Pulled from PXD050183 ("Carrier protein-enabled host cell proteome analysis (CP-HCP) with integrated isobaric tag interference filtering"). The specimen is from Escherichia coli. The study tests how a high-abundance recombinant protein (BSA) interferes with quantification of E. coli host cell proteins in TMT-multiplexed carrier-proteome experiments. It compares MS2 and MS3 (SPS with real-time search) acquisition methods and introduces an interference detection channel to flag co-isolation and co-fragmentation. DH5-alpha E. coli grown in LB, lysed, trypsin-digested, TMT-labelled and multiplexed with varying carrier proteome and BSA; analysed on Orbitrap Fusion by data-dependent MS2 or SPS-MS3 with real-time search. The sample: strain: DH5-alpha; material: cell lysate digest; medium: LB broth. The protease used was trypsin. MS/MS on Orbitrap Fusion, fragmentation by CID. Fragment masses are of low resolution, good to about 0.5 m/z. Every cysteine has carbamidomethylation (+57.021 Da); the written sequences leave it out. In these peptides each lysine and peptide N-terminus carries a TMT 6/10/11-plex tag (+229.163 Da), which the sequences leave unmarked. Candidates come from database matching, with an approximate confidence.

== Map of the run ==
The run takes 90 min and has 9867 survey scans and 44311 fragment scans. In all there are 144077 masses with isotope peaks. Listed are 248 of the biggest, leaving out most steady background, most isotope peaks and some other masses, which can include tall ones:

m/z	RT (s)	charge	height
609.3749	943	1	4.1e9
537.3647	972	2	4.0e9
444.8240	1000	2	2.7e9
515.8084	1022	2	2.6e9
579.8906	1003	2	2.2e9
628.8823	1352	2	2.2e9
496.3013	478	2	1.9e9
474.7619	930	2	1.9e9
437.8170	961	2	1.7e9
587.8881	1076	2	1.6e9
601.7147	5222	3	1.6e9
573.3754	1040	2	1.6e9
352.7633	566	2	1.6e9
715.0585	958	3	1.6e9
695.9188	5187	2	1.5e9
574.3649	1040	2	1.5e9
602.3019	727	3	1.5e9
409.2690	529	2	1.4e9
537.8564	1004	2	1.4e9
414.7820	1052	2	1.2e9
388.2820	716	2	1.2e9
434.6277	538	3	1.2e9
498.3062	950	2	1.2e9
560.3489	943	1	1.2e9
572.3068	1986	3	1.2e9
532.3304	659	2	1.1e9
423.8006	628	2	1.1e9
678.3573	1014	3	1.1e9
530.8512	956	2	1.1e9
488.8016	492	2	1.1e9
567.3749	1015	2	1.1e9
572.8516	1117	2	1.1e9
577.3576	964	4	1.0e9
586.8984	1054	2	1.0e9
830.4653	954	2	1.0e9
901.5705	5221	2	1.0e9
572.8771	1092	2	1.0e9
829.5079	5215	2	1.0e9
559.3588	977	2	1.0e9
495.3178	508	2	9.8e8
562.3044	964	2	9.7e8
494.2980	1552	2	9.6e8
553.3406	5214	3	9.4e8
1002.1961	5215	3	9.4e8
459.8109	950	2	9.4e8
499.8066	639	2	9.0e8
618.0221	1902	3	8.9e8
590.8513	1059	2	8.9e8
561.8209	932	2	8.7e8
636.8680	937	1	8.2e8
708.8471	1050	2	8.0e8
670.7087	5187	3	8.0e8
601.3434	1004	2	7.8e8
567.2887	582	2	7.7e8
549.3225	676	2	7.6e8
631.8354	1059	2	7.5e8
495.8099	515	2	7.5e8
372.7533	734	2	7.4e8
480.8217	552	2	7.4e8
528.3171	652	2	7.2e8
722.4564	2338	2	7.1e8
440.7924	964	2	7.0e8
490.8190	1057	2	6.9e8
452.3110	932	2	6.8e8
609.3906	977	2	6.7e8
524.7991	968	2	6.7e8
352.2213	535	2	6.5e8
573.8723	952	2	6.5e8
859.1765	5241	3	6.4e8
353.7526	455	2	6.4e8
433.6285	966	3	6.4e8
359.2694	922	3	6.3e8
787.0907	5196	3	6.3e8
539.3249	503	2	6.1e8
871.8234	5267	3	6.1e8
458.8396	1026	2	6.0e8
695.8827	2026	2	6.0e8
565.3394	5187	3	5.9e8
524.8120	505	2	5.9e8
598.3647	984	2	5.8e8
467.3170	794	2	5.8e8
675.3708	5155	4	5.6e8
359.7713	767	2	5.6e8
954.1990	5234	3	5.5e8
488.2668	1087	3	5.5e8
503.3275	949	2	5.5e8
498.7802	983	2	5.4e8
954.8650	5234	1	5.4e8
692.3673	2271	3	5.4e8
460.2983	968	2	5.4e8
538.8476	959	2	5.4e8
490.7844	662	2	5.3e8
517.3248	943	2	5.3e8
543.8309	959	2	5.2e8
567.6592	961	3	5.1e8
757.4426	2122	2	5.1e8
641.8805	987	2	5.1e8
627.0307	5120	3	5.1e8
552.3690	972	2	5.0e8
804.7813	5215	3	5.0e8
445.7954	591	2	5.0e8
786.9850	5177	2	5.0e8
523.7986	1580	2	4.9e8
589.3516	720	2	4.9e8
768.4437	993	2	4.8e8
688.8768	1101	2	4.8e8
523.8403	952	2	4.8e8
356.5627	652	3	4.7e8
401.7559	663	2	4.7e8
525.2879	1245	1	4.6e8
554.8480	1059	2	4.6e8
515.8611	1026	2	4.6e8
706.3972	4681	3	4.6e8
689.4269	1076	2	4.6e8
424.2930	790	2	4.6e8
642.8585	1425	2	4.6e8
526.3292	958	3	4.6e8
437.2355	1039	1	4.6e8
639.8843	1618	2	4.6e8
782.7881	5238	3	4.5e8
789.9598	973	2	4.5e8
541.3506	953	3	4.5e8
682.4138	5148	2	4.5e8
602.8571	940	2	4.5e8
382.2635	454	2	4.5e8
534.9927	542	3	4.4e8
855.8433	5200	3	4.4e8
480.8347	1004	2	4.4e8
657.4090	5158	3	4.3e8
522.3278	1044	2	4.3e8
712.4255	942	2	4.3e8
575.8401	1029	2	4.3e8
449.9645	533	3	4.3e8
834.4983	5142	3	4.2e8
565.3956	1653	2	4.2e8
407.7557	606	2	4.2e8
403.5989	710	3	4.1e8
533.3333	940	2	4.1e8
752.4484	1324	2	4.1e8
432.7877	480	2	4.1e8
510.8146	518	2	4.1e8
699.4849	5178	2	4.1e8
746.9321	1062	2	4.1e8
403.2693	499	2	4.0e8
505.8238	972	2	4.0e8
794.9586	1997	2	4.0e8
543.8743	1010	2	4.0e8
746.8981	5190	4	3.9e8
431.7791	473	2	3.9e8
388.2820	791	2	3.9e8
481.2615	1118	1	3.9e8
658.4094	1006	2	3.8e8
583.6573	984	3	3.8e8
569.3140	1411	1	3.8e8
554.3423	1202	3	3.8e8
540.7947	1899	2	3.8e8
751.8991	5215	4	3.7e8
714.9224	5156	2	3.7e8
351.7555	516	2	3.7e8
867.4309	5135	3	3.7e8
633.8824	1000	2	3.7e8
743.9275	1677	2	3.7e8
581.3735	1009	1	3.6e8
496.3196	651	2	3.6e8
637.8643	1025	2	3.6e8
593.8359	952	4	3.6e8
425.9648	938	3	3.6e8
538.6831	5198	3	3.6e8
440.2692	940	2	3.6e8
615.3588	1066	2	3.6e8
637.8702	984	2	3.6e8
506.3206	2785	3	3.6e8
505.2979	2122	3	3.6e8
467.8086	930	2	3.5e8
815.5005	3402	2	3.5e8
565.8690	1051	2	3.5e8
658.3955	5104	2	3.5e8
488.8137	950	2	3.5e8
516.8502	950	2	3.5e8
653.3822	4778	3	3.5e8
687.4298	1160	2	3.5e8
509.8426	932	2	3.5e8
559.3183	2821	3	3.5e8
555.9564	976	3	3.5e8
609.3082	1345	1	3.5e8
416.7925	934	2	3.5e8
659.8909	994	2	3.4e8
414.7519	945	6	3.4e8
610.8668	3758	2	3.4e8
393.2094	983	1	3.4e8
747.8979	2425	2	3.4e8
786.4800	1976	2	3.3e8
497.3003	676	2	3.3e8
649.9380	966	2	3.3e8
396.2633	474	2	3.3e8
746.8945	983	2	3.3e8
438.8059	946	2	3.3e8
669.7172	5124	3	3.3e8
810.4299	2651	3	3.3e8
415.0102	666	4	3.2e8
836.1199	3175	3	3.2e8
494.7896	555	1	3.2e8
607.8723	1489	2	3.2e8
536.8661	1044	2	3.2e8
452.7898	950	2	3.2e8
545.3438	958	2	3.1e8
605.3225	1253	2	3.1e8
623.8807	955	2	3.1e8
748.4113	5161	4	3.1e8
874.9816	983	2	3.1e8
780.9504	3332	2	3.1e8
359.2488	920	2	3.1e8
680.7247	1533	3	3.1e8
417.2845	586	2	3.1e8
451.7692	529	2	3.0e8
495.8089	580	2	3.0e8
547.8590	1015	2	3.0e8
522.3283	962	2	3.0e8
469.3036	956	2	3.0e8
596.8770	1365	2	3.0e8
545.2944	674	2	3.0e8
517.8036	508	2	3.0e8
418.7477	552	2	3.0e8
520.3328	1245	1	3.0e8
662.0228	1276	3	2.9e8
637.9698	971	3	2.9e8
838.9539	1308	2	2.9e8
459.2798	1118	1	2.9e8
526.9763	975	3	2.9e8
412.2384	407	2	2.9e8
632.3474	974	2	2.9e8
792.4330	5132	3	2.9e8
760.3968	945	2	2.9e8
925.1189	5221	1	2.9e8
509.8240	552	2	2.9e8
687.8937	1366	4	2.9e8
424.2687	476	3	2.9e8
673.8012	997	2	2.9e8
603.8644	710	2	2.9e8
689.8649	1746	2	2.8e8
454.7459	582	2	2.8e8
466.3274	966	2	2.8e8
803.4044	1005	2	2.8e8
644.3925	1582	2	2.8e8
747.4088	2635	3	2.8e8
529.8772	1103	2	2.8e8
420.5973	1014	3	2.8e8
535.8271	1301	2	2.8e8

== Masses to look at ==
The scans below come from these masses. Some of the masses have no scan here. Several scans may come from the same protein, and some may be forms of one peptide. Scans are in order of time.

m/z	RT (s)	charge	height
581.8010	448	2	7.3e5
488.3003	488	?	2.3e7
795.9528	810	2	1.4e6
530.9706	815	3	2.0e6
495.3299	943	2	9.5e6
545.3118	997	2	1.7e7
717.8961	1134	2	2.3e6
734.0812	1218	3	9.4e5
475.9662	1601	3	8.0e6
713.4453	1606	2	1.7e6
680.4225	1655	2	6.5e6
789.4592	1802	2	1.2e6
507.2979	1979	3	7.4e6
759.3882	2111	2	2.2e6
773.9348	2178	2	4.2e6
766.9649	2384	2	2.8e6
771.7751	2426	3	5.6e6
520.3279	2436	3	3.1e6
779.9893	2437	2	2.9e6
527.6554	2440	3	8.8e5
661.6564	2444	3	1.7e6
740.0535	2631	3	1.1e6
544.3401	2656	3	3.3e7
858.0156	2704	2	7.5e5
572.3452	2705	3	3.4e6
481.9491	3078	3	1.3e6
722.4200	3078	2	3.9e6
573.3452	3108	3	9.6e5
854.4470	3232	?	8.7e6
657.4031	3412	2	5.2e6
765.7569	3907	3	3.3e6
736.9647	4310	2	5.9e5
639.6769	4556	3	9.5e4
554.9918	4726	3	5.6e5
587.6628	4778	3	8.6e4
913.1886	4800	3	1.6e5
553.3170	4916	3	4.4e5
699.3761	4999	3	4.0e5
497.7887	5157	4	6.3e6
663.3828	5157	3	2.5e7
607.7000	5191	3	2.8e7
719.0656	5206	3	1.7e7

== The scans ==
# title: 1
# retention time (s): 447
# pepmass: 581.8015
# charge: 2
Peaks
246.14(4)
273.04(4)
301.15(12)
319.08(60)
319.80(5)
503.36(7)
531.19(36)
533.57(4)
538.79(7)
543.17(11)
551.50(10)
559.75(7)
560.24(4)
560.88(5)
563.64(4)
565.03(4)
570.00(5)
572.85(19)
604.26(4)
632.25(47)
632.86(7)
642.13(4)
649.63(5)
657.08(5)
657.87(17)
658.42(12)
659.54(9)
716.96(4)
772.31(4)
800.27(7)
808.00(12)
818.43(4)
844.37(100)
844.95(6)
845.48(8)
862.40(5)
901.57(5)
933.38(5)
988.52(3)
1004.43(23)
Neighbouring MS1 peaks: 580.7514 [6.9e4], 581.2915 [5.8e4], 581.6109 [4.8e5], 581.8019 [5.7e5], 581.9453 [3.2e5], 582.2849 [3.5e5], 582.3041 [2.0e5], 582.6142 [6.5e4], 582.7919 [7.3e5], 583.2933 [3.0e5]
Peaks accounted for:
319.08	y3 +GSR
531.19	y5 +PD
862.40	y8 +TTE
301.15	b1 +A
503.36	b3 +TT
632.25	b4 +E
844.37	b6 +PD
988.52	b8 +GS
604.26	a4
572.85	p-18(2+)
Assignment: ATTEPDGSR (98%)

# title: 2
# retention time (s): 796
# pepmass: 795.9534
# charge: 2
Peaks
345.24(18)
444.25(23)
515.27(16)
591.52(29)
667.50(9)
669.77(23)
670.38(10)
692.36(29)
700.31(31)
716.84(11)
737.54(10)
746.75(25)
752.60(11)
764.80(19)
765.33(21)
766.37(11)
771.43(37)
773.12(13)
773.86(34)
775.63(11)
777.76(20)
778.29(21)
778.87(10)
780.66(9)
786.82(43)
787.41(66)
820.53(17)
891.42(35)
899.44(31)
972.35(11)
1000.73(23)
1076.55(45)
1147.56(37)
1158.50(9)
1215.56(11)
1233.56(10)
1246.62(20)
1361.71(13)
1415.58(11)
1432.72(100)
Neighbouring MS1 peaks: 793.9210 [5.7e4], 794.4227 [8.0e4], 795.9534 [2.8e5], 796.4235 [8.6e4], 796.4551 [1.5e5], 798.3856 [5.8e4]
Peaks accounted for:
591.52	y4
692.36	y5 +T
820.53	y6 +Q
891.42	y7 +A
1076.55	y9 +GQ
1147.56	y10 +A
1246.62	y11 +V
345.24	b1 +D
444.25	b2 +V
515.27	b3 +A
700.31	b5 +GQ
771.43	b6 +A
899.44	b7 +Q
1158.50	b10 +TGT
1215.56	b11 +G
786.82	p-18(2+)
Assignment: DVAGQAQTGTGK (99%)

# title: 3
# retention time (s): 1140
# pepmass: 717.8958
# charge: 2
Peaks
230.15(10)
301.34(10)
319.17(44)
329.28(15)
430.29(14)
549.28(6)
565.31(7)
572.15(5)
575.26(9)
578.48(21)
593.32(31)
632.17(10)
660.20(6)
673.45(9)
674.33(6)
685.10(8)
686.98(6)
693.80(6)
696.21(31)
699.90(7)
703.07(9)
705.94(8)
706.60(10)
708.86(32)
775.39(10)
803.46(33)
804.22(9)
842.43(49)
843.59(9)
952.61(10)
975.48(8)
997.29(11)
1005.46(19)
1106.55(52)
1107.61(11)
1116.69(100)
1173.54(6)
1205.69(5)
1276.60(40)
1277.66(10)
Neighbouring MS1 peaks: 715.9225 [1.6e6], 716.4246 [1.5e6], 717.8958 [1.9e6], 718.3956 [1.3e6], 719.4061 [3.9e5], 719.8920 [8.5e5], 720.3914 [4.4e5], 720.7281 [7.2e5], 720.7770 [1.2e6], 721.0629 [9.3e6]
Peaks accounted for:
319.17	y3 +GSR
632.17	y6 +PTD
842.43	y8 +PL
1005.46	y9 +Y
1106.55	y10 +T
329.28	b1 +V
430.29	b2 +T
593.32	b3 +Y
803.46	b5 +PL
1116.69	b8 +PTD
1173.54	b9 +G
575.26	b3-18
301.34	a1
565.31	a3
708.86	p-18(2+)
843.59	y8 13C
1107.61	y10 13C
Assignment: VTYPLPTDGSR (99%)

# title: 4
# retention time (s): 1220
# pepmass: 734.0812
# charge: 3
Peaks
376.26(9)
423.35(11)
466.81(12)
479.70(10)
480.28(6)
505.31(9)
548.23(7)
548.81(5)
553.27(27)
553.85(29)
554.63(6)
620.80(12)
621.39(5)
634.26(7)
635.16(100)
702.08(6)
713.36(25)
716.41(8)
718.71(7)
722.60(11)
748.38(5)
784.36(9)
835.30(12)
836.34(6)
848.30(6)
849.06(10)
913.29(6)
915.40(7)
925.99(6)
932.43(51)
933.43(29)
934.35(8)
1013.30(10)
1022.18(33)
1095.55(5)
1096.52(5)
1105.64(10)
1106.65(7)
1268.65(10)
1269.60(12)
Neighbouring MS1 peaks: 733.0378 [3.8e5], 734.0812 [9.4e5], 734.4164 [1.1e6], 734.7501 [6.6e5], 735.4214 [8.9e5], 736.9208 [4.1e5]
Peaks accounted for:
376.26	y1 +K
505.31	y2 +E
634.26	y3 +E
748.38	y4 +N
835.30	y5 +S
932.43	y6 +P
466.81	y6(2+)
1095.55	y7 +Y
548.23	y7(2+)
716.41	b2 +KE
423.35	b3(2+) +E
479.70	b4(2+) +L
1105.64	b5 +F
553.27	b5(2+)
1268.65	b6 +Y
635.16	b6(2+)
784.36	b9(2+) +PSN
848.30	b10(2+) +E
915.40	y6-17
836.34	y5 13C
933.43	y6 13C
1106.65	b5 13C
Assignment: KEELFYPSNEEK (99%)

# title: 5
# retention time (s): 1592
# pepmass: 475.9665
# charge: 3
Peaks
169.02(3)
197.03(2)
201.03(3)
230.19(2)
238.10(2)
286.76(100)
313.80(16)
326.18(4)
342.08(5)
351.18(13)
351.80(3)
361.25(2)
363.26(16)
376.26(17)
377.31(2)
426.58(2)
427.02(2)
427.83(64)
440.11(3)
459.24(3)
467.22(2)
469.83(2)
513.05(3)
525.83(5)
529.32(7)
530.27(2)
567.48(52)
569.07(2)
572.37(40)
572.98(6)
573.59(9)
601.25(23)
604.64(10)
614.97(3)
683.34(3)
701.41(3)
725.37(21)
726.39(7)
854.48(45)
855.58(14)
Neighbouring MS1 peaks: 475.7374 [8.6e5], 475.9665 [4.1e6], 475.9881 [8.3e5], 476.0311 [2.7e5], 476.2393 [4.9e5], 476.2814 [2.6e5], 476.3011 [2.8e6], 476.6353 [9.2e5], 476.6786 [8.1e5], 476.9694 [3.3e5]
Peaks accounted for:
376.26	y1 +K
572.37	y3 +PV
286.76	y3(2+)
701.41	y4 +E
351.18	y4(2+)
529.32	b3 +ADL
313.80	b4(2+) +P
725.37	b5 +V
363.26	b5(2+)
854.48	b6 +E
427.83	b6(2+)
525.83	b8(2+) +PV
467.22	b7-18(2+)
377.31	y1 13C
530.27	b3 13C
726.39	b5 13C
855.58	b6 13C
Assignment: ADLPVEPVK (99%)

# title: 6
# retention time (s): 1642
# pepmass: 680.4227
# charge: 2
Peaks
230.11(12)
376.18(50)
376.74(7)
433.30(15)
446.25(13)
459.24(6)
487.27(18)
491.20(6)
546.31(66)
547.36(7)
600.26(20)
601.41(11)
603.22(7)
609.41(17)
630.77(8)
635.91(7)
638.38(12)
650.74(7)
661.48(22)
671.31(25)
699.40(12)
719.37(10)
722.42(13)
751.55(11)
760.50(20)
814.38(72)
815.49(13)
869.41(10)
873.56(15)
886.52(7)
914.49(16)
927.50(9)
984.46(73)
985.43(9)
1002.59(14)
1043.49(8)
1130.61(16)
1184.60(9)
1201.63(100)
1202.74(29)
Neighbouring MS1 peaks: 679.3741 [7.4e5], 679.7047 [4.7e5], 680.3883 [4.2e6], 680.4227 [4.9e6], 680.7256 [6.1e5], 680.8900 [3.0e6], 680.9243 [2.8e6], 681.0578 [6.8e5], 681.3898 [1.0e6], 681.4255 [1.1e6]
Peaks accounted for:
376.18	y1 +K
433.30	y2 +G
546.31	y3 +L
661.48	y4 +D
760.50	y5 +V
873.56	y6 +I
1002.59	y7 +E
487.27	b3 +GAE
600.26	b4 +I
699.40	b5 +V
814.38	b6 +D
927.50	b7 +L
984.46	b8 +G
459.24	a3
671.31	p-18(2+)
547.36	y3 13C
815.49	b6 13C
985.43	b8 13C
Assignment: GAEIVDLGK (99%)

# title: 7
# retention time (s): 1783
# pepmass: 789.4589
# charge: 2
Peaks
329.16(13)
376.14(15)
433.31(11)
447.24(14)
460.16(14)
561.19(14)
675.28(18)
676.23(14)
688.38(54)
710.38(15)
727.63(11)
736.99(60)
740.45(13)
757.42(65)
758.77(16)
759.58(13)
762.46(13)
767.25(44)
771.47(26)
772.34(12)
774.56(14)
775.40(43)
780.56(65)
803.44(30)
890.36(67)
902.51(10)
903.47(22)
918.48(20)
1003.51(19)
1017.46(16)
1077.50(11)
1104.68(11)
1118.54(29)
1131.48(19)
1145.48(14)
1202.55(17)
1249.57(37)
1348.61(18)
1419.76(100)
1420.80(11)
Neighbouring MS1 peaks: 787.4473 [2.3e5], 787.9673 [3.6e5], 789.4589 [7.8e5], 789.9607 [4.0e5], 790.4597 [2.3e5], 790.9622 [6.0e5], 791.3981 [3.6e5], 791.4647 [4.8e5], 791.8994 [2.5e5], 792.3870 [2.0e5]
Peaks accounted for:
376.14	y1 +K
447.24	y2 +A
688.38	y4 +LQ
803.44	y5 +D
918.48	y6 +D
1017.46	y7 +V
1118.54	y8 +T
1249.57	y9 +M
329.16	b1 +V
460.16	b2 +M
561.19	b3 +T
775.40	b5 +VD
890.36	b6 +D
1003.51	b7 +L
1131.48	b8 +Q
1202.55	b9 +A
757.42	b5-18
780.56	p-18(2+)
Assignment: VMTVDDLQAK (99%)

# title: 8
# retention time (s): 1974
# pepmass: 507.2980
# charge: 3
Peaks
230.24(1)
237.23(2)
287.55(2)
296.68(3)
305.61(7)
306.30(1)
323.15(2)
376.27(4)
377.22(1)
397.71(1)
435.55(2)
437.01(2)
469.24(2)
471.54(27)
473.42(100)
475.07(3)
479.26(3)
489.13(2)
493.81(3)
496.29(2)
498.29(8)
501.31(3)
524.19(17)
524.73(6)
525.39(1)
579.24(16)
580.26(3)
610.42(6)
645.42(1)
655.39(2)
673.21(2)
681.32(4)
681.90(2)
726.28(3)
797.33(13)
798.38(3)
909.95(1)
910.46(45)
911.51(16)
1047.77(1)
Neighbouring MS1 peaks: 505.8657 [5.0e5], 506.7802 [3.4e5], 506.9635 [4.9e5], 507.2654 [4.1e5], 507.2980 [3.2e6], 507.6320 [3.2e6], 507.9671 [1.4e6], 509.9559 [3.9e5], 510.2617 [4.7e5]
Peaks accounted for:
376.27	y1 +K
473.42	y2 +P
237.23	y2(2+)
610.42	y3 +H
305.61	y3(2+)
471.54	y6(2+) +FAL
579.24	b3 +FSD
726.28	b4 +F
797.33	b5 +A
910.46	b6 +L
524.19	b7(2+) +H
501.31	p-18(3+)
580.26	b3 13C
798.38	b5 13C
911.51	b6 13C
Assignment: FSDFALHPK (99%)

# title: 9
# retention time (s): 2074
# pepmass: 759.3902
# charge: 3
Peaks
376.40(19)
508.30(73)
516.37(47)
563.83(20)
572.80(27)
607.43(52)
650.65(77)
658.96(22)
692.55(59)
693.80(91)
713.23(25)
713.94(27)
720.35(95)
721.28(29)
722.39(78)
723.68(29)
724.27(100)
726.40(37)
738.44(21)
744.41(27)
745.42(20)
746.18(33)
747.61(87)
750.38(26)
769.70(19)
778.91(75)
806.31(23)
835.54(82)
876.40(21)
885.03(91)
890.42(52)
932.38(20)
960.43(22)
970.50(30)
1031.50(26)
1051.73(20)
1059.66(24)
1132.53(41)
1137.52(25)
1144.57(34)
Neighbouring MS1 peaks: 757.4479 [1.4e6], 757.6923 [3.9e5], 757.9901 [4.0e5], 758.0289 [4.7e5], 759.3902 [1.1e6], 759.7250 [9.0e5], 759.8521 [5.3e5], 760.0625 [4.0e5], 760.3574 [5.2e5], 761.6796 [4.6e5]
Peaks accounted for:
508.30	y4
607.43	y5 +V
720.35	y6 +I
890.42	y8 +GI
1132.53	y10 +NQ
658.96	y12(2+) +AL
723.68	y13(2+) +Q[Deamidated]
960.43	b9
1031.50	b10 +A
516.37	b10(2+)
1144.57	b11 +L
572.80	b11(2+)
693.80	b13(2+) +NQ
722.39	b14(2+) +G
778.91	b15(2+) +I
835.54	b16(2+) +I
885.03	b17(2+) +V
1051.73	b20(2+) +DMS
563.83	b11-18(2+)
721.28	y6 13C
Assignment: GGGTGTNGQ[Deamidated]ALNQGIIVDMSR (45%); or GGGTGTN[Deamidated]GQALNQGIIVDMSR (35%); or anything else (20%)
Same sequence; the site is what is uncertain.

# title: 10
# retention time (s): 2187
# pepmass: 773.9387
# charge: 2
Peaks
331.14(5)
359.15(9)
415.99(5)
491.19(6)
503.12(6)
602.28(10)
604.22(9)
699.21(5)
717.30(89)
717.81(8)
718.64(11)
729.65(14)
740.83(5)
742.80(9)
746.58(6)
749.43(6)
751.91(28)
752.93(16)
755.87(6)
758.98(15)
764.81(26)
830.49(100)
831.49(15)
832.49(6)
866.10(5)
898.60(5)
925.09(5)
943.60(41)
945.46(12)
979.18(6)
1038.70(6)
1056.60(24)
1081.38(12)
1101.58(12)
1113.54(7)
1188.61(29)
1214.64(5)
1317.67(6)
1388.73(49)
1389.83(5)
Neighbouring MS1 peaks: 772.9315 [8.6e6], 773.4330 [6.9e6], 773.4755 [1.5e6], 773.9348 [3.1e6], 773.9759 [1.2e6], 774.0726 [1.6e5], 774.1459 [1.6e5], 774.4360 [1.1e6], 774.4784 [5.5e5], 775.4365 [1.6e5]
Peaks accounted for:
491.19	y5
604.22	y6 +I
830.49	y8 +IL
945.46	y9 +D
1101.58	y11 +GV
1188.61	y12 +S
359.15	b1 +E
503.12	b3 +SG
602.28	b4 +V
943.60	b7 +DIL
1056.60	b8 +I
1113.54	b9 +G
1214.64	b10 +T
699.21	b5-18
1038.70	b8-18
331.14	a1
717.30	b5 or y7
764.81	p-18(2+)
831.49	y8 13C
Assignment: ESGVDILIGTTGR (99%)

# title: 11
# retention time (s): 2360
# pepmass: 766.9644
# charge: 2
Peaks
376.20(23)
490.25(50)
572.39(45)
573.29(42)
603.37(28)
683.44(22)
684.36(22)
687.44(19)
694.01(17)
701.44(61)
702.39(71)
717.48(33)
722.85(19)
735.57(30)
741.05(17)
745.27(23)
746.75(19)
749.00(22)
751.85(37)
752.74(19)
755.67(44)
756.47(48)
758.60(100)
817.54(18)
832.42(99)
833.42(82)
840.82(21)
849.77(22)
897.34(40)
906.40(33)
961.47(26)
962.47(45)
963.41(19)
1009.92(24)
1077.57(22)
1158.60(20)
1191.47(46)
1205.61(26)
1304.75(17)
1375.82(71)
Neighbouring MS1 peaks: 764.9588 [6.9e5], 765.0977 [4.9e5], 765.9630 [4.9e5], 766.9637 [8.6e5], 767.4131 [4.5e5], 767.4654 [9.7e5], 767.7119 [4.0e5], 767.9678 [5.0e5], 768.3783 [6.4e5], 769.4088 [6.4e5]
Peaks accounted for:
376.20	y1 +K
572.39	y3 +PV
701.44	y4 +E
717.48	b4
832.42	b5 +D
961.47	b6 +E
683.44	y4-18
684.36	y4-17
Assignment: VQFIDEPVK (95%)

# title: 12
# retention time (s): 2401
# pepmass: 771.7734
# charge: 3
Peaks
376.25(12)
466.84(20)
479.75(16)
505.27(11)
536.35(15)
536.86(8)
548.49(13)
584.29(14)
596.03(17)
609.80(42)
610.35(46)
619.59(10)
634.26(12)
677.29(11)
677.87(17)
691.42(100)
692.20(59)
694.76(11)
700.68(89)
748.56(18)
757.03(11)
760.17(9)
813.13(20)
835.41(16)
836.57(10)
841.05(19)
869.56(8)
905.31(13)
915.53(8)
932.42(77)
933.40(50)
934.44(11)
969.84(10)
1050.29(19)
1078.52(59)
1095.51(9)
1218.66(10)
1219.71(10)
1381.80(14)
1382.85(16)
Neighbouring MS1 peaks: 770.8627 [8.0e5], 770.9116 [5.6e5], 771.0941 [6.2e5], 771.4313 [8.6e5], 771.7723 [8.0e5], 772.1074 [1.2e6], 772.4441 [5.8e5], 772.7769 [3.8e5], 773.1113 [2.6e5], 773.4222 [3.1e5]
Relative to scan 4, the neutral mass is about 113.08 Da heavier. The peaks in common include scan 4's y1, y2, y3, y5, y6, y6(2+), y7 and y7(2+). Moved by the same mass, divided by the ion's charge: scan 4's b3(2+) to 479.75 (b4(2+) here), b4(2+) to 536.35 (b5(2+) here), b5 to 1218.66 (b6 here), b6 to 1381.80 (b7 here), b6(2+) to 691.42 (b7(2+) here).
Peaks accounted for:
376.25	y1 +K
505.27	y2 +E
634.26	y3 +E
835.41	y5 +SN
932.42	y6 +P
466.84	y6(2+)
1095.51	y7 +Y
548.49	y7(2+)
700.68	b2 +IK
479.75	b4(2+) +EE
536.35	b5(2+) +L
1218.66	b6 +F
610.35	b6(2+)
1381.80	b7 +Y
691.42	b7(2+)
905.31	b11(2+)
969.84	b12(2+) +E
1078.52	y7-17
836.57	y5 13C
933.40	y6 13C
1219.71	b6 13C
Assignment: IKEELFYPSNEEK (99%)

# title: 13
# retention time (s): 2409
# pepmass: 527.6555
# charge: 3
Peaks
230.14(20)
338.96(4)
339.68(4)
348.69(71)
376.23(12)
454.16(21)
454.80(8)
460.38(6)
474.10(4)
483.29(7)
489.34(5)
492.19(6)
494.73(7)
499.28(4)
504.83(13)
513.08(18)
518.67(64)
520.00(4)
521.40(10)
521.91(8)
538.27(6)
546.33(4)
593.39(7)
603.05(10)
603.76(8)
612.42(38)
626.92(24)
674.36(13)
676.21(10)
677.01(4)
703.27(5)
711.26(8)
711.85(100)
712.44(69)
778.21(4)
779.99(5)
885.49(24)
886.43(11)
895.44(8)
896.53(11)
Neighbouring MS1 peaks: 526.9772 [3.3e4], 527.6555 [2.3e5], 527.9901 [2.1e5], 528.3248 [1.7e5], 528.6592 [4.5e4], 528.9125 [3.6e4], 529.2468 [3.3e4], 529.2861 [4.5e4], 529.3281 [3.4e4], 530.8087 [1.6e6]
Peaks accounted for:
376.23	y1 +K
674.36	y4 +VAQ
626.92	y10(2+)
499.28	b3 +VGL
612.42	b4 +L
454.16	b7(2+) +TGD[Cation:Na]
603.76	b10(2+) +VAQ
494.73	b8-18(2+)
521.91	p-18(3+)
Assignment: VGLLTGDVAQK plus a sodium ion in place of a proton (+21.982 Da), site not determined (40%); or anything else (60%)

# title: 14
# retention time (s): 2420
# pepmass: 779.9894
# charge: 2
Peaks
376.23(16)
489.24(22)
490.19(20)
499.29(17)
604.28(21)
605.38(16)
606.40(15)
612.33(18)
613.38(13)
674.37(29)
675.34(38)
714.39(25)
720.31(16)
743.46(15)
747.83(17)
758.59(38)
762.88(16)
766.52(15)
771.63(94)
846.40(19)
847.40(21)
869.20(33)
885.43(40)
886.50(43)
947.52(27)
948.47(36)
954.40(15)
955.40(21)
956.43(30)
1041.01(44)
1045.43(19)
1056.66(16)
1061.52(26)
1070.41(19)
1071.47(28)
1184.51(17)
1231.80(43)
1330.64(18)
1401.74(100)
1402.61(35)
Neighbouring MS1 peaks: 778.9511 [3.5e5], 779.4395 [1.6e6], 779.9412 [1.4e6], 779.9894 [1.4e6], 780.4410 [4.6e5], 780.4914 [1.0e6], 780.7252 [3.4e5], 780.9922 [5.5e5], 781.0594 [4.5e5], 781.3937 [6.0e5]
Peaks accounted for:
376.23	y1 +K
674.37	y4 +VAQ
846.40	y6 +GD
947.52	y7 +T
499.29	b3 +VGL
612.33	b4 +L
885.43	b7 +TGD
Assignment: VGLLTGDVAQK (95%)

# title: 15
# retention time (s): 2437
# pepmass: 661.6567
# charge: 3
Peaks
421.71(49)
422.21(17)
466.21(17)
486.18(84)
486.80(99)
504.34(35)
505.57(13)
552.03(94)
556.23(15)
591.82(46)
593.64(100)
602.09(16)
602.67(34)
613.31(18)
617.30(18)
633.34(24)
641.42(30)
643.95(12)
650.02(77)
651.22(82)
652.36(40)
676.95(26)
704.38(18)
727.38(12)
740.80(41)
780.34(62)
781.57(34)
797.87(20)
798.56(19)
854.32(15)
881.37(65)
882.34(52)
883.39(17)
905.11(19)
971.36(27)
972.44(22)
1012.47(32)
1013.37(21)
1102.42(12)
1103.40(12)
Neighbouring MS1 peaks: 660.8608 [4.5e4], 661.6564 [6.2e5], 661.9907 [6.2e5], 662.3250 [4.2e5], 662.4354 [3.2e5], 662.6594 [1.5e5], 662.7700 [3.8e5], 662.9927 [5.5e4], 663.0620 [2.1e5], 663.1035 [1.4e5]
Peaks accounted for:
504.34	y4
651.22	y5 +F
780.34	y6 +E
881.37	y7 +T
1012.47	y8 +M
466.21	b2 +HV
613.31	b3 +F
727.38	b4 +N
421.71	b5(2+) +D
971.36	b6 +E
1102.42	b7 +M
552.03	b7(2+)
602.67	b8(2+) +T
740.80	b10(2+) +EF
797.87	b11(2+) +D
854.32	b12(2+) +L
905.11	b13(2+) +T
633.34	y5-18
676.95	y11-18(2+)
486.18	b6(2+) or y4-18
652.36	y5 13C
1013.37	y8 13C
Assignment: HVFNDEMTEFDLTR (99%)

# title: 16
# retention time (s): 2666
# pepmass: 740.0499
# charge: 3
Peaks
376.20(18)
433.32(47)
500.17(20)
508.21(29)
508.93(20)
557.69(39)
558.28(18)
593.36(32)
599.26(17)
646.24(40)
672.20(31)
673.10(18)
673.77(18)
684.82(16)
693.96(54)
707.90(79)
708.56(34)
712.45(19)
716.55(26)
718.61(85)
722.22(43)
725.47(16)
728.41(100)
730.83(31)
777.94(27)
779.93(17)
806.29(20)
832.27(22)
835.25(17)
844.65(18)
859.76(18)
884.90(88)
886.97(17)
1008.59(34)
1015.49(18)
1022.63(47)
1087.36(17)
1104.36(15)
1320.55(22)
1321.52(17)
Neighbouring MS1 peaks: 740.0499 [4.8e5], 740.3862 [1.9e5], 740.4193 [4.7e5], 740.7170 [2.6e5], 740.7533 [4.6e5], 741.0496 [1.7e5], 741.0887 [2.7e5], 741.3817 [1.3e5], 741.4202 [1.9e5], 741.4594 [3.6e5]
Peaks accounted for:
646.24	y6
832.27	y7 +W
1104.36	y10 +ANS
1015.49	b8
557.69	b9(2+) +V
593.36	b10(2+) +A
693.96	b12(2+) +NS
1022.63	b18(2+)
684.82	b12-18(2+)
777.94	b13-18(2+)
508.21	y9-18(2+) or b8(2+)
Assignment: GTTEGINLVANSWGNSNVR (60%); or anything else (40%)

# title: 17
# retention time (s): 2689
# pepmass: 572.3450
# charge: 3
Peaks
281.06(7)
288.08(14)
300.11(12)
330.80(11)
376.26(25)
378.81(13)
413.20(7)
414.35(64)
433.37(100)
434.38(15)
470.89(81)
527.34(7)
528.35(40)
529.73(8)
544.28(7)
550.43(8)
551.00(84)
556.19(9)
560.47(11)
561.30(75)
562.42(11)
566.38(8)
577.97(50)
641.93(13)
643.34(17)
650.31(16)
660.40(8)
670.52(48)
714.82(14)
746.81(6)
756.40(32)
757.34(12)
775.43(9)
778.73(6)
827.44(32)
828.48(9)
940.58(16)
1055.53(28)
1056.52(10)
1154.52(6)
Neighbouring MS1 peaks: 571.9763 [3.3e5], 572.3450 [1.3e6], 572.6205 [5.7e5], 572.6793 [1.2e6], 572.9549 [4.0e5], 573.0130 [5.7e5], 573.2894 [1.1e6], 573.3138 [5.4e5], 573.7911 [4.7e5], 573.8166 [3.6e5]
Peaks accounted for:
376.26	y1 +K
433.37	y2 +G
561.30	y3 +Q
281.06	y3(2+)
660.40	y4 +V
330.80	y4(2+)
775.43	y5 +D
714.82	y11(2+)
643.34	b4
756.40	b5 +I
378.81	b5(2+)
827.44	b6 +A
414.35	b6(2+)
940.58	b7 +L
470.89	b7(2+)
1055.53	b8 +D
528.35	b8(2+)
1154.52	b9 +V
577.97	b9(2+)
670.52	b11(2+) +QG
544.28	y3-17
641.93	b10(2+) or y10-18(2+)
566.38	p-18(3+)
434.38	y2 13C
562.42	y3 13C
757.34	b5 13C
828.48	b6 13C
1056.52	b8 13C
Assignment: GQDIIALDVQGK (99%)

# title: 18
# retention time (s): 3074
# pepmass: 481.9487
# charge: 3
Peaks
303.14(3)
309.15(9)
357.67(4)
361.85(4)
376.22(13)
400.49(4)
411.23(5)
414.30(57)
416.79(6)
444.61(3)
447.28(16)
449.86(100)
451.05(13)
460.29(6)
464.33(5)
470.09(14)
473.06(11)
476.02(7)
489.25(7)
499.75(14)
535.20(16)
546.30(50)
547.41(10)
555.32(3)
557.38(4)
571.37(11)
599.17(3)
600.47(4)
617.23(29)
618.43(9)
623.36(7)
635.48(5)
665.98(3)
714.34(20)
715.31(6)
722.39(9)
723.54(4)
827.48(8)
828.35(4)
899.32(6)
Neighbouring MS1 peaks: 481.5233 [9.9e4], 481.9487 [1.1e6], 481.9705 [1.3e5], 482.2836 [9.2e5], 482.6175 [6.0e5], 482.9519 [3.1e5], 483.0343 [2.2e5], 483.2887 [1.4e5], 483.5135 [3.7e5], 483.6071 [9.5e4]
Peaks accounted for:
303.14	y2 +QR
489.25	y3 +W
546.30	y4 +G
617.23	y5 +A
309.15	y5(2+)
600.47	b4
714.34	b6 +GG
827.48	b7 +L
414.30	b7(2+)
449.86	b8(2+) +A
571.37	b10(2+) +GW
635.48	b11(2+) +Q
547.41	y4 13C
715.31	b6 13C
828.35	b7 13C
Assignment: SILGGGLAGWQR (99%)

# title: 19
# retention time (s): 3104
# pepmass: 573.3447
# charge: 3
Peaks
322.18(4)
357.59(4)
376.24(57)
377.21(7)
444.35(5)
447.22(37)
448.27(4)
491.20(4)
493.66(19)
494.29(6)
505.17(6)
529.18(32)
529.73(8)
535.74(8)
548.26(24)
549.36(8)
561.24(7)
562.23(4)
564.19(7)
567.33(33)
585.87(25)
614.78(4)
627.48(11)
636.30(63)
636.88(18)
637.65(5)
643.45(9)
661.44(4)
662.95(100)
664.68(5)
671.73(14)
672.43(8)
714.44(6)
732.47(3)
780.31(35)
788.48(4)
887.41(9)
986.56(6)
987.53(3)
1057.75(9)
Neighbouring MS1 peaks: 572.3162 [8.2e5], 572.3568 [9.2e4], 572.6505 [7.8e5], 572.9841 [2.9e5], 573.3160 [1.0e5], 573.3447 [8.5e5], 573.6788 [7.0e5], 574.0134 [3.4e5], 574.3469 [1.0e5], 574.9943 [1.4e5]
Peaks accounted for:
376.24	y1 +K
447.22	y2 +A
548.26	y3 +T
661.44	y4 +L
732.47	y5 +A
788.48	b5
887.41	b6 +V
444.35	b6(2+)
986.56	b7 +V
493.66	b7(2+)
1057.75	b8 +A
529.18	b8(2+)
585.87	b9(2+) +L
636.30	b10(2+) +T
643.45	y4-18
714.44	y5-18
627.48	b10-18(2+)
662.95	b11-18(2+)
671.73	b11(2+) or y11-18(2+)
567.33	p-18(3+)
377.21	y1 13C
448.27	y2 13C
549.36	y3 13C
987.53	b7 13C
Assignment: QISDDVVALTAK (99%)

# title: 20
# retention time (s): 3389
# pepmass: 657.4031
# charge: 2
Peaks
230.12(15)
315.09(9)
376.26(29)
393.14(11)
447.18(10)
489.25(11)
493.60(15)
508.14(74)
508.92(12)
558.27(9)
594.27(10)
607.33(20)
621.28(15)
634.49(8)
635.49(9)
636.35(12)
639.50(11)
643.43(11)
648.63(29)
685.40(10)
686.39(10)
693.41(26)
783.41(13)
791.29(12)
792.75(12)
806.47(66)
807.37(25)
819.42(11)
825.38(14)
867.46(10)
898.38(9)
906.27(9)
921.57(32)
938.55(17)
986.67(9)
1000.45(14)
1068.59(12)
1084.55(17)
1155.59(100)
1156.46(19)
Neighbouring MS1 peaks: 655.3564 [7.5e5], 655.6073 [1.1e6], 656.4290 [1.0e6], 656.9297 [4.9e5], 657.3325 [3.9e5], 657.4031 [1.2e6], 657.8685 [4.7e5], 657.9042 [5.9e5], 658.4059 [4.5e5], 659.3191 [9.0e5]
Peaks accounted for:
376.26	y1 +K
489.25	y2 +I
636.35	y3 +F
693.41	y4 +G
806.47	y5 +L
921.57	y6 +D
393.14	b1 +Y
508.14	b2 +D
621.28	b3 +L
825.38	b5 +GF
938.55	b6 +I
648.63	p-18(2+)
Assignment: YDLGFIK (99%)

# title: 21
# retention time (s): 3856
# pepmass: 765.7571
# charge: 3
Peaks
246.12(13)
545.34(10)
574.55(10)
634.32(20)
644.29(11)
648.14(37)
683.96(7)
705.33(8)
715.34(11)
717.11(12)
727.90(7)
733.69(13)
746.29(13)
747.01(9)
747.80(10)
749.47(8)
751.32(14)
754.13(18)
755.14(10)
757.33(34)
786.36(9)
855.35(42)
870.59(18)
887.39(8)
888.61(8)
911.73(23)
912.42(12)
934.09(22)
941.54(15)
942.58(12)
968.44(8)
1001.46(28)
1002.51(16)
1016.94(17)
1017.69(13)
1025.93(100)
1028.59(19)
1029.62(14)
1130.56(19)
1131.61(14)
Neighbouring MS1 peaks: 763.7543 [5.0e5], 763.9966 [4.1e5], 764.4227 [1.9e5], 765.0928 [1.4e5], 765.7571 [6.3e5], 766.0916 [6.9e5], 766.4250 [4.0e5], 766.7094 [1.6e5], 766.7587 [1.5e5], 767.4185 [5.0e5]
Peaks accounted for:
246.12	y2 +AR
715.34	y6
786.36	y7 +A
887.39	y8 +T
1001.46	y9 +N
1130.56	y10 +E
634.32	y11(2+) +H
545.34	b3 +VTD
644.29	b4 +V
757.33	b5 +L
870.59	b6 +L
941.54	b7 +A
1028.59	b8 +S
648.14	b10(2+) +HE
855.35	b14(2+)
911.73	b15(2+) +I
968.44	b16(2+) +I
1025.93	b17(2+) +D
574.55	b9-18(2+)
1002.51	y9 13C
1029.62	b8 13C
1131.61	y10 13C
Assignment: VTDVLLASHENTAQIIDAR (99%)

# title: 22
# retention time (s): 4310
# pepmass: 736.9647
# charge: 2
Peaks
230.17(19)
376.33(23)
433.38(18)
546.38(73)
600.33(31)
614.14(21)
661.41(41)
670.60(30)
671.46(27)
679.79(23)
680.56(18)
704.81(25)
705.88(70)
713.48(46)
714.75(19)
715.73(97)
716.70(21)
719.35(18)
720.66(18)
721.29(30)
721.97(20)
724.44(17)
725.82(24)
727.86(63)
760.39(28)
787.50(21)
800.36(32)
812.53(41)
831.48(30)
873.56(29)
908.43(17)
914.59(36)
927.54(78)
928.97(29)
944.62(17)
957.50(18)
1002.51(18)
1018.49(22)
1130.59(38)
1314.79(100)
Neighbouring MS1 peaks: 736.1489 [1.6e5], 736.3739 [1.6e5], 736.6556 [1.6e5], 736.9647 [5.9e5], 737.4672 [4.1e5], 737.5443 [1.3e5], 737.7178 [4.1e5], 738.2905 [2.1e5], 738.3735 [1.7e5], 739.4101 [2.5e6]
Against scan 6, the neutral mass is about 113.08 Da heavier. The peaks in common include that scan's y1, y2, y3, y4, y5, y6 and y7. Shifted by that mass: that scan's b3 to 600.33 (b4 here), b4 to 713.48 (b5 here), b5 to 812.53 (b6 here), b6 to 927.54 (b7 here).
Peaks accounted for:
376.33	y1 +K
433.38	y2 +G
546.38	y3 +L
661.41	y4 +D
760.39	y5 +V
873.56	y6 +I
1002.51	y7 +E
1130.59	y9 +GA
600.33	b4
713.48	b5 +I
812.53	b6 +V
927.54	b7 +D
727.86	p-18(2+)
Assignment: LGAEIVDLGK (99%)

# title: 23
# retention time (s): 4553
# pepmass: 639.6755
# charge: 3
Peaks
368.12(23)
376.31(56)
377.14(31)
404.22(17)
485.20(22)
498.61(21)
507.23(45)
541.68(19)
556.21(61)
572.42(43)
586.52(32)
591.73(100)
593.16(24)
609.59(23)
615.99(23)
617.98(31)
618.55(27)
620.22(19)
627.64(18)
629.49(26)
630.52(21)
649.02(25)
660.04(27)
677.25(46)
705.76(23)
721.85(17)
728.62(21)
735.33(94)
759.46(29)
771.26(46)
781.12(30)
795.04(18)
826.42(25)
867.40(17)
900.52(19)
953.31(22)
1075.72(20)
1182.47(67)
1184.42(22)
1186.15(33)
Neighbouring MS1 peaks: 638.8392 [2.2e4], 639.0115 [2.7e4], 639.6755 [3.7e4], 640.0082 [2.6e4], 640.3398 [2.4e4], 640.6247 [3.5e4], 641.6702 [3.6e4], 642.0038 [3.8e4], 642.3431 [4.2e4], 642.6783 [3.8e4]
Peaks accounted for:
376.31	y1 +K
507.23	y2 +M
735.33	y4 +PM
368.12	y4(2+)
826.42	b5
498.61	b7(2+) +GL
556.21	b8(2+) +D
1182.47	b9 +A
591.73	b9(2+)
705.76	b11(2+) +PM
771.26	b12(2+) +M
620.22	y3-18
485.20	b2-18
572.42	a3
Assignment: ICPPEGLDAPMMK (90%)

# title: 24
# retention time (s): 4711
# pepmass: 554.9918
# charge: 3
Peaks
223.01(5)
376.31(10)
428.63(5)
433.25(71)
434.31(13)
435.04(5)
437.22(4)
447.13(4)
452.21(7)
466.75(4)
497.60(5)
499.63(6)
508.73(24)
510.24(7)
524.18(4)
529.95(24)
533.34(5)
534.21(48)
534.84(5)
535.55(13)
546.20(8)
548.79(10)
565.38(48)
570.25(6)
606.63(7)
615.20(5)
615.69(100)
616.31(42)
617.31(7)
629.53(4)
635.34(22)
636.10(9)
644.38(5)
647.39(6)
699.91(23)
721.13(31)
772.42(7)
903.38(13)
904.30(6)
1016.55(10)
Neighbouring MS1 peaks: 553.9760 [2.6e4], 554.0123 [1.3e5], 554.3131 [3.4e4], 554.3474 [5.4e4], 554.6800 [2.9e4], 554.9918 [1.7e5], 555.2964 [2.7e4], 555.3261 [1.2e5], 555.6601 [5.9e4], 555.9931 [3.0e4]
Peaks accounted for:
376.31	y1 +K
433.25	y2 +G
534.21	y3 +T
647.39	y4 +I
772.42	b5
903.38	b6 +M
452.21	b6(2+)
1016.55	b7 +L
508.73	b7(2+)
565.38	b8(2+) +I
615.69	b9(2+) +T
644.38	b10(2+) +G
437.22	y6-18(2+)
635.34	b10-18(2+)
434.31	y2 13C
904.30	b6 13C
Assignment: ADQIDMLITGK (99%)

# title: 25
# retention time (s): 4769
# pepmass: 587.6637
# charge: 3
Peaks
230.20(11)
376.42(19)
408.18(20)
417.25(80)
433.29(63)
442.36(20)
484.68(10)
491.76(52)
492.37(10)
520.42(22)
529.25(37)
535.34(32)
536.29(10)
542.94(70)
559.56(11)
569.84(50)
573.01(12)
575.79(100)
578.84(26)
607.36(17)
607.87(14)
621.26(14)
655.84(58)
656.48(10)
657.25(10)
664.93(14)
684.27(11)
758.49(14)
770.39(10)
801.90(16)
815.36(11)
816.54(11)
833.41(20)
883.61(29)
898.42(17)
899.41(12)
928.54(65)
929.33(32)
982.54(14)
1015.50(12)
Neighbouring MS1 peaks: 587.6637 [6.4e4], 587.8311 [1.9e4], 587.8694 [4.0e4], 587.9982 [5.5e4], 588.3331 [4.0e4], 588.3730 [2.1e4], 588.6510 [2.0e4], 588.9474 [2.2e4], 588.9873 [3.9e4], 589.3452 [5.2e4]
Peaks accounted for:
376.42	y1 +K
433.29	y2 +G
520.42	y3 +S
607.36	y4 +S
833.41	y6 +PE
417.25	y6(2+)
758.49	b4
815.36	b5 +G
928.54	b6 +L
621.26	b9(2+) +PES
664.93	b10(2+) +S
655.84	b10-18(2+)
Assignment: FAFYGLPESSGK (99%)

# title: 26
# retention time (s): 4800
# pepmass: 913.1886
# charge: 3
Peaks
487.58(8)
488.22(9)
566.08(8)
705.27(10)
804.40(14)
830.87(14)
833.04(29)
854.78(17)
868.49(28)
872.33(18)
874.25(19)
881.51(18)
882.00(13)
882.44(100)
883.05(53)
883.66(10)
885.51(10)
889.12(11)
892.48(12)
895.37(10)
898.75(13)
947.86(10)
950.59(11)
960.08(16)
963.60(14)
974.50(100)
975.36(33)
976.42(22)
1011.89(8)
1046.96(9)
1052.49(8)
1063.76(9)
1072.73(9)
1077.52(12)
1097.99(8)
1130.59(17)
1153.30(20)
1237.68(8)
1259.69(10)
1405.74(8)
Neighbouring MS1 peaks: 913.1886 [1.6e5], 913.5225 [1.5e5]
Peaks accounted for:
974.50	y7
1130.59	y9 +GV
566.08	y9(2+)
892.48	y15(2+)
705.27	b10(2+)
804.40	b12(2+) +AQ
833.04	b13(2+) +G
882.44	b14(2+) +V
488.22	y2-17 or y7(2+)
975.36	y7 13C
Assignment: MQTEHVILLNAQGVPTGTLEK (90%)

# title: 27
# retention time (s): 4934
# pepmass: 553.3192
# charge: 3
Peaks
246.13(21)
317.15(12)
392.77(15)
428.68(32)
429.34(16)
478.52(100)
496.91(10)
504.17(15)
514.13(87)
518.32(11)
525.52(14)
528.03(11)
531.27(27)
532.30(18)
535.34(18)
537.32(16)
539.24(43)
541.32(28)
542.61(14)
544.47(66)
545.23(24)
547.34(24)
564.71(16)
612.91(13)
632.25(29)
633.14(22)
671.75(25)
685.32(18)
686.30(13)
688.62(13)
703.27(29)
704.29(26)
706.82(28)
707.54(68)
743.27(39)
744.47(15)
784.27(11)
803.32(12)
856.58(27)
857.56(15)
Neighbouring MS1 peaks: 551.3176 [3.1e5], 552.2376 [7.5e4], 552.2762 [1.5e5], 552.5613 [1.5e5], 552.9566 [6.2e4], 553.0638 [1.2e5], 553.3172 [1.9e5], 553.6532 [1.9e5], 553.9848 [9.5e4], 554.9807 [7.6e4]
Peaks accounted for:
246.13	y2 +AR
317.15	y3 +A
531.27	y5 +DV
632.25	y6 +T
703.27	y7 +A
743.27	b5
856.58	b6 +L
428.68	b6(2+)
478.52	b7(2+) +V
706.82	b12(2+)
685.32	y7-18
612.91	b10-18(2+)
547.34	p-18(3+)
744.47	b5 13C
857.56	b6 13C
Assignment: GDLDILVATDVAAR (99%)

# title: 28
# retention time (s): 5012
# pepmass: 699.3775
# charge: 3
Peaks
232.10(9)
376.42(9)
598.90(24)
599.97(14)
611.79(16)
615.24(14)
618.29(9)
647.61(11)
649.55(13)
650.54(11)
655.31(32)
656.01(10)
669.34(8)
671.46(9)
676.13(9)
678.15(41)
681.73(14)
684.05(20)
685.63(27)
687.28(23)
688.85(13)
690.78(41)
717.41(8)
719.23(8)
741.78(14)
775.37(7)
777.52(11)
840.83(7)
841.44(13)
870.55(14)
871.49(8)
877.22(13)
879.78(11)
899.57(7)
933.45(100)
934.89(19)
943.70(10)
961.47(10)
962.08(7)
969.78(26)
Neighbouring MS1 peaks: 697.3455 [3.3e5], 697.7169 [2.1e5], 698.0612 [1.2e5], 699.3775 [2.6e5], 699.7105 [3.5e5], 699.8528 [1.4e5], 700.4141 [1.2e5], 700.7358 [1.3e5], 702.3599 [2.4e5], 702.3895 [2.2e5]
Peaks accounted for:
232.10	y2 +GR
615.24	y6
899.57	y9 +GNL
741.78	b12(2+)
840.83	b14(2+) +AQ
933.45	b16(2+) +AI
961.47	b17(2+) +G
Assignment: HTMDIAVEAGNLAQAIGR (90%)

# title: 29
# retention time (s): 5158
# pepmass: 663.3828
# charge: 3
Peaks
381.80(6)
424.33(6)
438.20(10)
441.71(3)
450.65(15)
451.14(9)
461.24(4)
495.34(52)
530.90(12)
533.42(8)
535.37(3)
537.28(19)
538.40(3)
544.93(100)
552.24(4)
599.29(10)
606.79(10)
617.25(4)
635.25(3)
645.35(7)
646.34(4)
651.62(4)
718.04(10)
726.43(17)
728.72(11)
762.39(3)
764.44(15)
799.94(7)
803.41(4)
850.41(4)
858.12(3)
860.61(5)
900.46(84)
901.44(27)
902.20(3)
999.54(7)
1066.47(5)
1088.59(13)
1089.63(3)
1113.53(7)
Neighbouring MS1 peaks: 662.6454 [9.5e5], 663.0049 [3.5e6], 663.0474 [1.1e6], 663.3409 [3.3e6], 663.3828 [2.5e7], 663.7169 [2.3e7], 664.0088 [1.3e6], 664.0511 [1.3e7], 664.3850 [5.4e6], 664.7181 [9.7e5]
Peaks accounted for:
617.25	y5
803.41	y6 +W
900.46	y7 +P
450.65	y7(2+)
999.54	y8 +V
1113.53	y9 +N
726.43	y13(2+)
424.33	b2 +GH
537.28	b3 +I
762.39	b6 +PGA
381.80	b6(2+)
438.20	b7(2+) +L
495.34	b8(2+) +N
1088.59	b9 +V
544.93	b9(2+)
858.12	b14(2+)
599.29	y5-18
538.40	b3 13C
901.44	y7 13C
1089.63	b9 13C
Assignment: GHIPGALNVPWTELVR (99%)

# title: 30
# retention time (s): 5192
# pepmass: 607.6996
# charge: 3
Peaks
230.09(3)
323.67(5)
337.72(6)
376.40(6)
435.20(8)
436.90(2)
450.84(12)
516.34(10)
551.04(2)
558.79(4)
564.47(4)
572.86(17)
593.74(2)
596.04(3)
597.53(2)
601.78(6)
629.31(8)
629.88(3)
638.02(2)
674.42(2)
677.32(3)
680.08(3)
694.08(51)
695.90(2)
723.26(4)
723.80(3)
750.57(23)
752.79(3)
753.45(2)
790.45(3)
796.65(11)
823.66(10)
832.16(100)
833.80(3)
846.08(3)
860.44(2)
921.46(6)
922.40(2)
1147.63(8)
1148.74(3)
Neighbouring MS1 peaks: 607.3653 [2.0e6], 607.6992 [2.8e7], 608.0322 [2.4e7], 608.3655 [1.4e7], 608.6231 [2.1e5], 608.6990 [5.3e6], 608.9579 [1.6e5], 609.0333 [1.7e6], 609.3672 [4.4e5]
Peaks accounted for:
435.20	y3 +LFR
677.32	y5 +IE
790.45	y6 +L
921.46	y7 +M
1147.63	y9 +PE
752.79	y10(2+) +K
674.42	b2 +SK
337.72	b2(2+)
450.84	b4(2+) +PE
516.34	b5(2+) +M
572.86	b6(2+) +L
629.31	b7(2+) +I
694.08	b8(2+) +E
750.57	b9(2+) +L
823.66	b10(2+) +F
601.78	p-18(3+)
922.40	y7 13C
1148.74	y9 13C
Assignment: SKPEMLIELFR (99%)

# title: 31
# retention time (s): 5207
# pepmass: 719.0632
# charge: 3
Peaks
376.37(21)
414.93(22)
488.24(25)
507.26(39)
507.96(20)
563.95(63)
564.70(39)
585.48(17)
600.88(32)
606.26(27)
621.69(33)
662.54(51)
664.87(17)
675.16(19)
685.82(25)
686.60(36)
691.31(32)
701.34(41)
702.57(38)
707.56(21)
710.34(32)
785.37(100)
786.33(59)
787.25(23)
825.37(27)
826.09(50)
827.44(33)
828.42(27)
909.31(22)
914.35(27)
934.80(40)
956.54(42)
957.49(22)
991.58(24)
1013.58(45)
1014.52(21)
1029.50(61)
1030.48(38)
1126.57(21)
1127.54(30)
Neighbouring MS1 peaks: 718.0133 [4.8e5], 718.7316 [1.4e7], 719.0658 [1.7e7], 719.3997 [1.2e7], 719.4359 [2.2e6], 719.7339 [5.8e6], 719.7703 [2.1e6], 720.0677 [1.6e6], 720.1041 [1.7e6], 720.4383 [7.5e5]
Peaks accounted for:
488.24	y4
785.37	y7 +PTV
914.35	y8 +E
1029.50	y9 +D
664.87	y12(2+) +EGL
585.48	b3 +ELL
827.44	b5 +EI
956.54	b6 +E
1013.58	b7 +G
1126.57	b8 +L
563.95	b8(2+)
621.69	b9(2+) +D
685.82	b10(2+) +E
934.80	b15(2+)
825.37	b13-18(2+)
786.33	y7 13C
957.49	b6 13C
1014.52	b7 13C
1030.48	y9 13C
Assignment: ELLEIEGLDEPTVEALR (99%)

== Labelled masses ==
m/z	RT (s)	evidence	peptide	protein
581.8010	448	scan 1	ATTEPDGSR	ybiS
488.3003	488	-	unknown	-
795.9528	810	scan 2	DVAGQAQTGTGK	rhlB
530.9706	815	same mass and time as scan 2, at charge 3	DVAGQAQTGTGK	rhlB
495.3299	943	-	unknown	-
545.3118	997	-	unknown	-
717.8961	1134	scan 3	VTYPLPTDGSR	ybiS
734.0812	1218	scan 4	KEELFYPSNEEK	rhlB
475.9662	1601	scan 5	ADLPVEPVK	sseA
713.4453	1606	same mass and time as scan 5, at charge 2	ADLPVEPVK	sseA
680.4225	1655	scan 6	GAEIVDLGK	darP
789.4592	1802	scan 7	VMTVDDLQAK	nusA
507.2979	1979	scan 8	FSDFALHPK	rhlB
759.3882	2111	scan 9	GGGTGTNGQ[Deamidated]ALNQGIIVDMSR (site uncertain)	ydiJ
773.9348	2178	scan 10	ESGVDILIGTTGR	rhlB
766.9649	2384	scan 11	VQFIDEPVK	ybiS
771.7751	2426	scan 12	IKEELFYPSNEEK	rhlB
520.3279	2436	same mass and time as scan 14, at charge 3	VGLLTGDVAQK	rhlB
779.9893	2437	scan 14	VGLLTGDVAQK	rhlB
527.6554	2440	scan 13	VGLLTGDVAQK with a sodium ion in place of a proton (+21.982 Da) (unlocalised) (only a guess)	rhlB, if the peptide is right
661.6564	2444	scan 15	HVFNDEMTEFDLTR	ydiJ
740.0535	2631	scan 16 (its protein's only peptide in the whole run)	GTTEGINLVANSWGNSNVR (uncertain)	sufS, if the peptide is right (rests on one peptide)
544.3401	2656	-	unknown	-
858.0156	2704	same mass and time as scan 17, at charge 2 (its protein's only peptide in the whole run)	GQDIIALDVQGK	rsfS (rests on one peptide)
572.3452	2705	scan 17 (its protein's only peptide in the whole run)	GQDIIALDVQGK	rsfS (rests on one peptide)
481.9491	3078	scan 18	SILGGGLAGWQR	sseA
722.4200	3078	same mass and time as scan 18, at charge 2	SILGGGLAGWQR	sseA
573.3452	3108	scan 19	QISDDVVALTAK	ydiJ
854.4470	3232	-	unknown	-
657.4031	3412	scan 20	YDLGFIK	rhlB
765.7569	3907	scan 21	VTDVLLASHENTAQIIDAR	sseA
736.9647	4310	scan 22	LGAEIVDLGK	darP
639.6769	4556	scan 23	ICPPEGLDAPMMK	ydiJ
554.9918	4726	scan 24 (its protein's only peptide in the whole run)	ADQIDMLITGK	ulaR (rests on one peptide)
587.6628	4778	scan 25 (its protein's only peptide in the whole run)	FAFYGLPESSGK	xylR (rests on one peptide)
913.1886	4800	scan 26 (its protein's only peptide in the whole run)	MQTEHVILLNAQGVPTGTLEK	idi (rests on one peptide)
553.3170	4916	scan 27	GDLDILVATDVAAR	rhlB
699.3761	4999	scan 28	HTMDIAVEAGNLAQAIGR	nusA
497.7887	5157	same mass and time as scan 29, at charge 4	GHIPGALNVPWTELVR	sseA
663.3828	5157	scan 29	GHIPGALNVPWTELVR	sseA
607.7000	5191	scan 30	SKPEMLIELFR	nusA
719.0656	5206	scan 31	ELLEIEGLDEPTVEALR	nusA

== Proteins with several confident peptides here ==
- Scans 1, 3 and 11: 3 peptides of Probable L,D-transpeptidase YbiS (ybiS, P0AAY0). These scans cover residues 25-35 and 231-248 of its 306 residues.
- Scans 2, 4, 8, 10, 12, 14, 20 and 27: 8 peptides of ATP-dependent RNA helicase RhlB (rhlB, Q8XAT4). These scans cover residues 11-19, 48-59, 132-144, 171-177, 231-243, 283-293 and 305-318 of its 421 residues. Scan 13 may belong here too.
- Scans 5, 18, 21 and 29: 4 peptides of 3-mercaptopyruvate sulfurtransferase (sseA, P31142). These scans cover residues 117-128, 157-175, 194-209 and 273-281 of its 281 residues.
- Scans 6 and 22: 2 peptides of Dual-action ribosomal maturation protein DarP (darP, P0A8X1). These scans cover residues 42-51 of its 183 residues.
- Scans 7, 28, 30 and 31: 4 peptides of Transcription termination/antitermination protein NusA (nusA, P0AFF8). These scans cover residues 200-210, 303-320, 338-347 and 391-407 of its 495 residues.
- Scans 9, 15, 19 and 23: 4 peptides of D-2-hydroxyglutarate dehydrogenase (ydiJ, P77748). These scans cover residues 85-105, 246-259, 480-491 and 539-551 of its 1018 residues.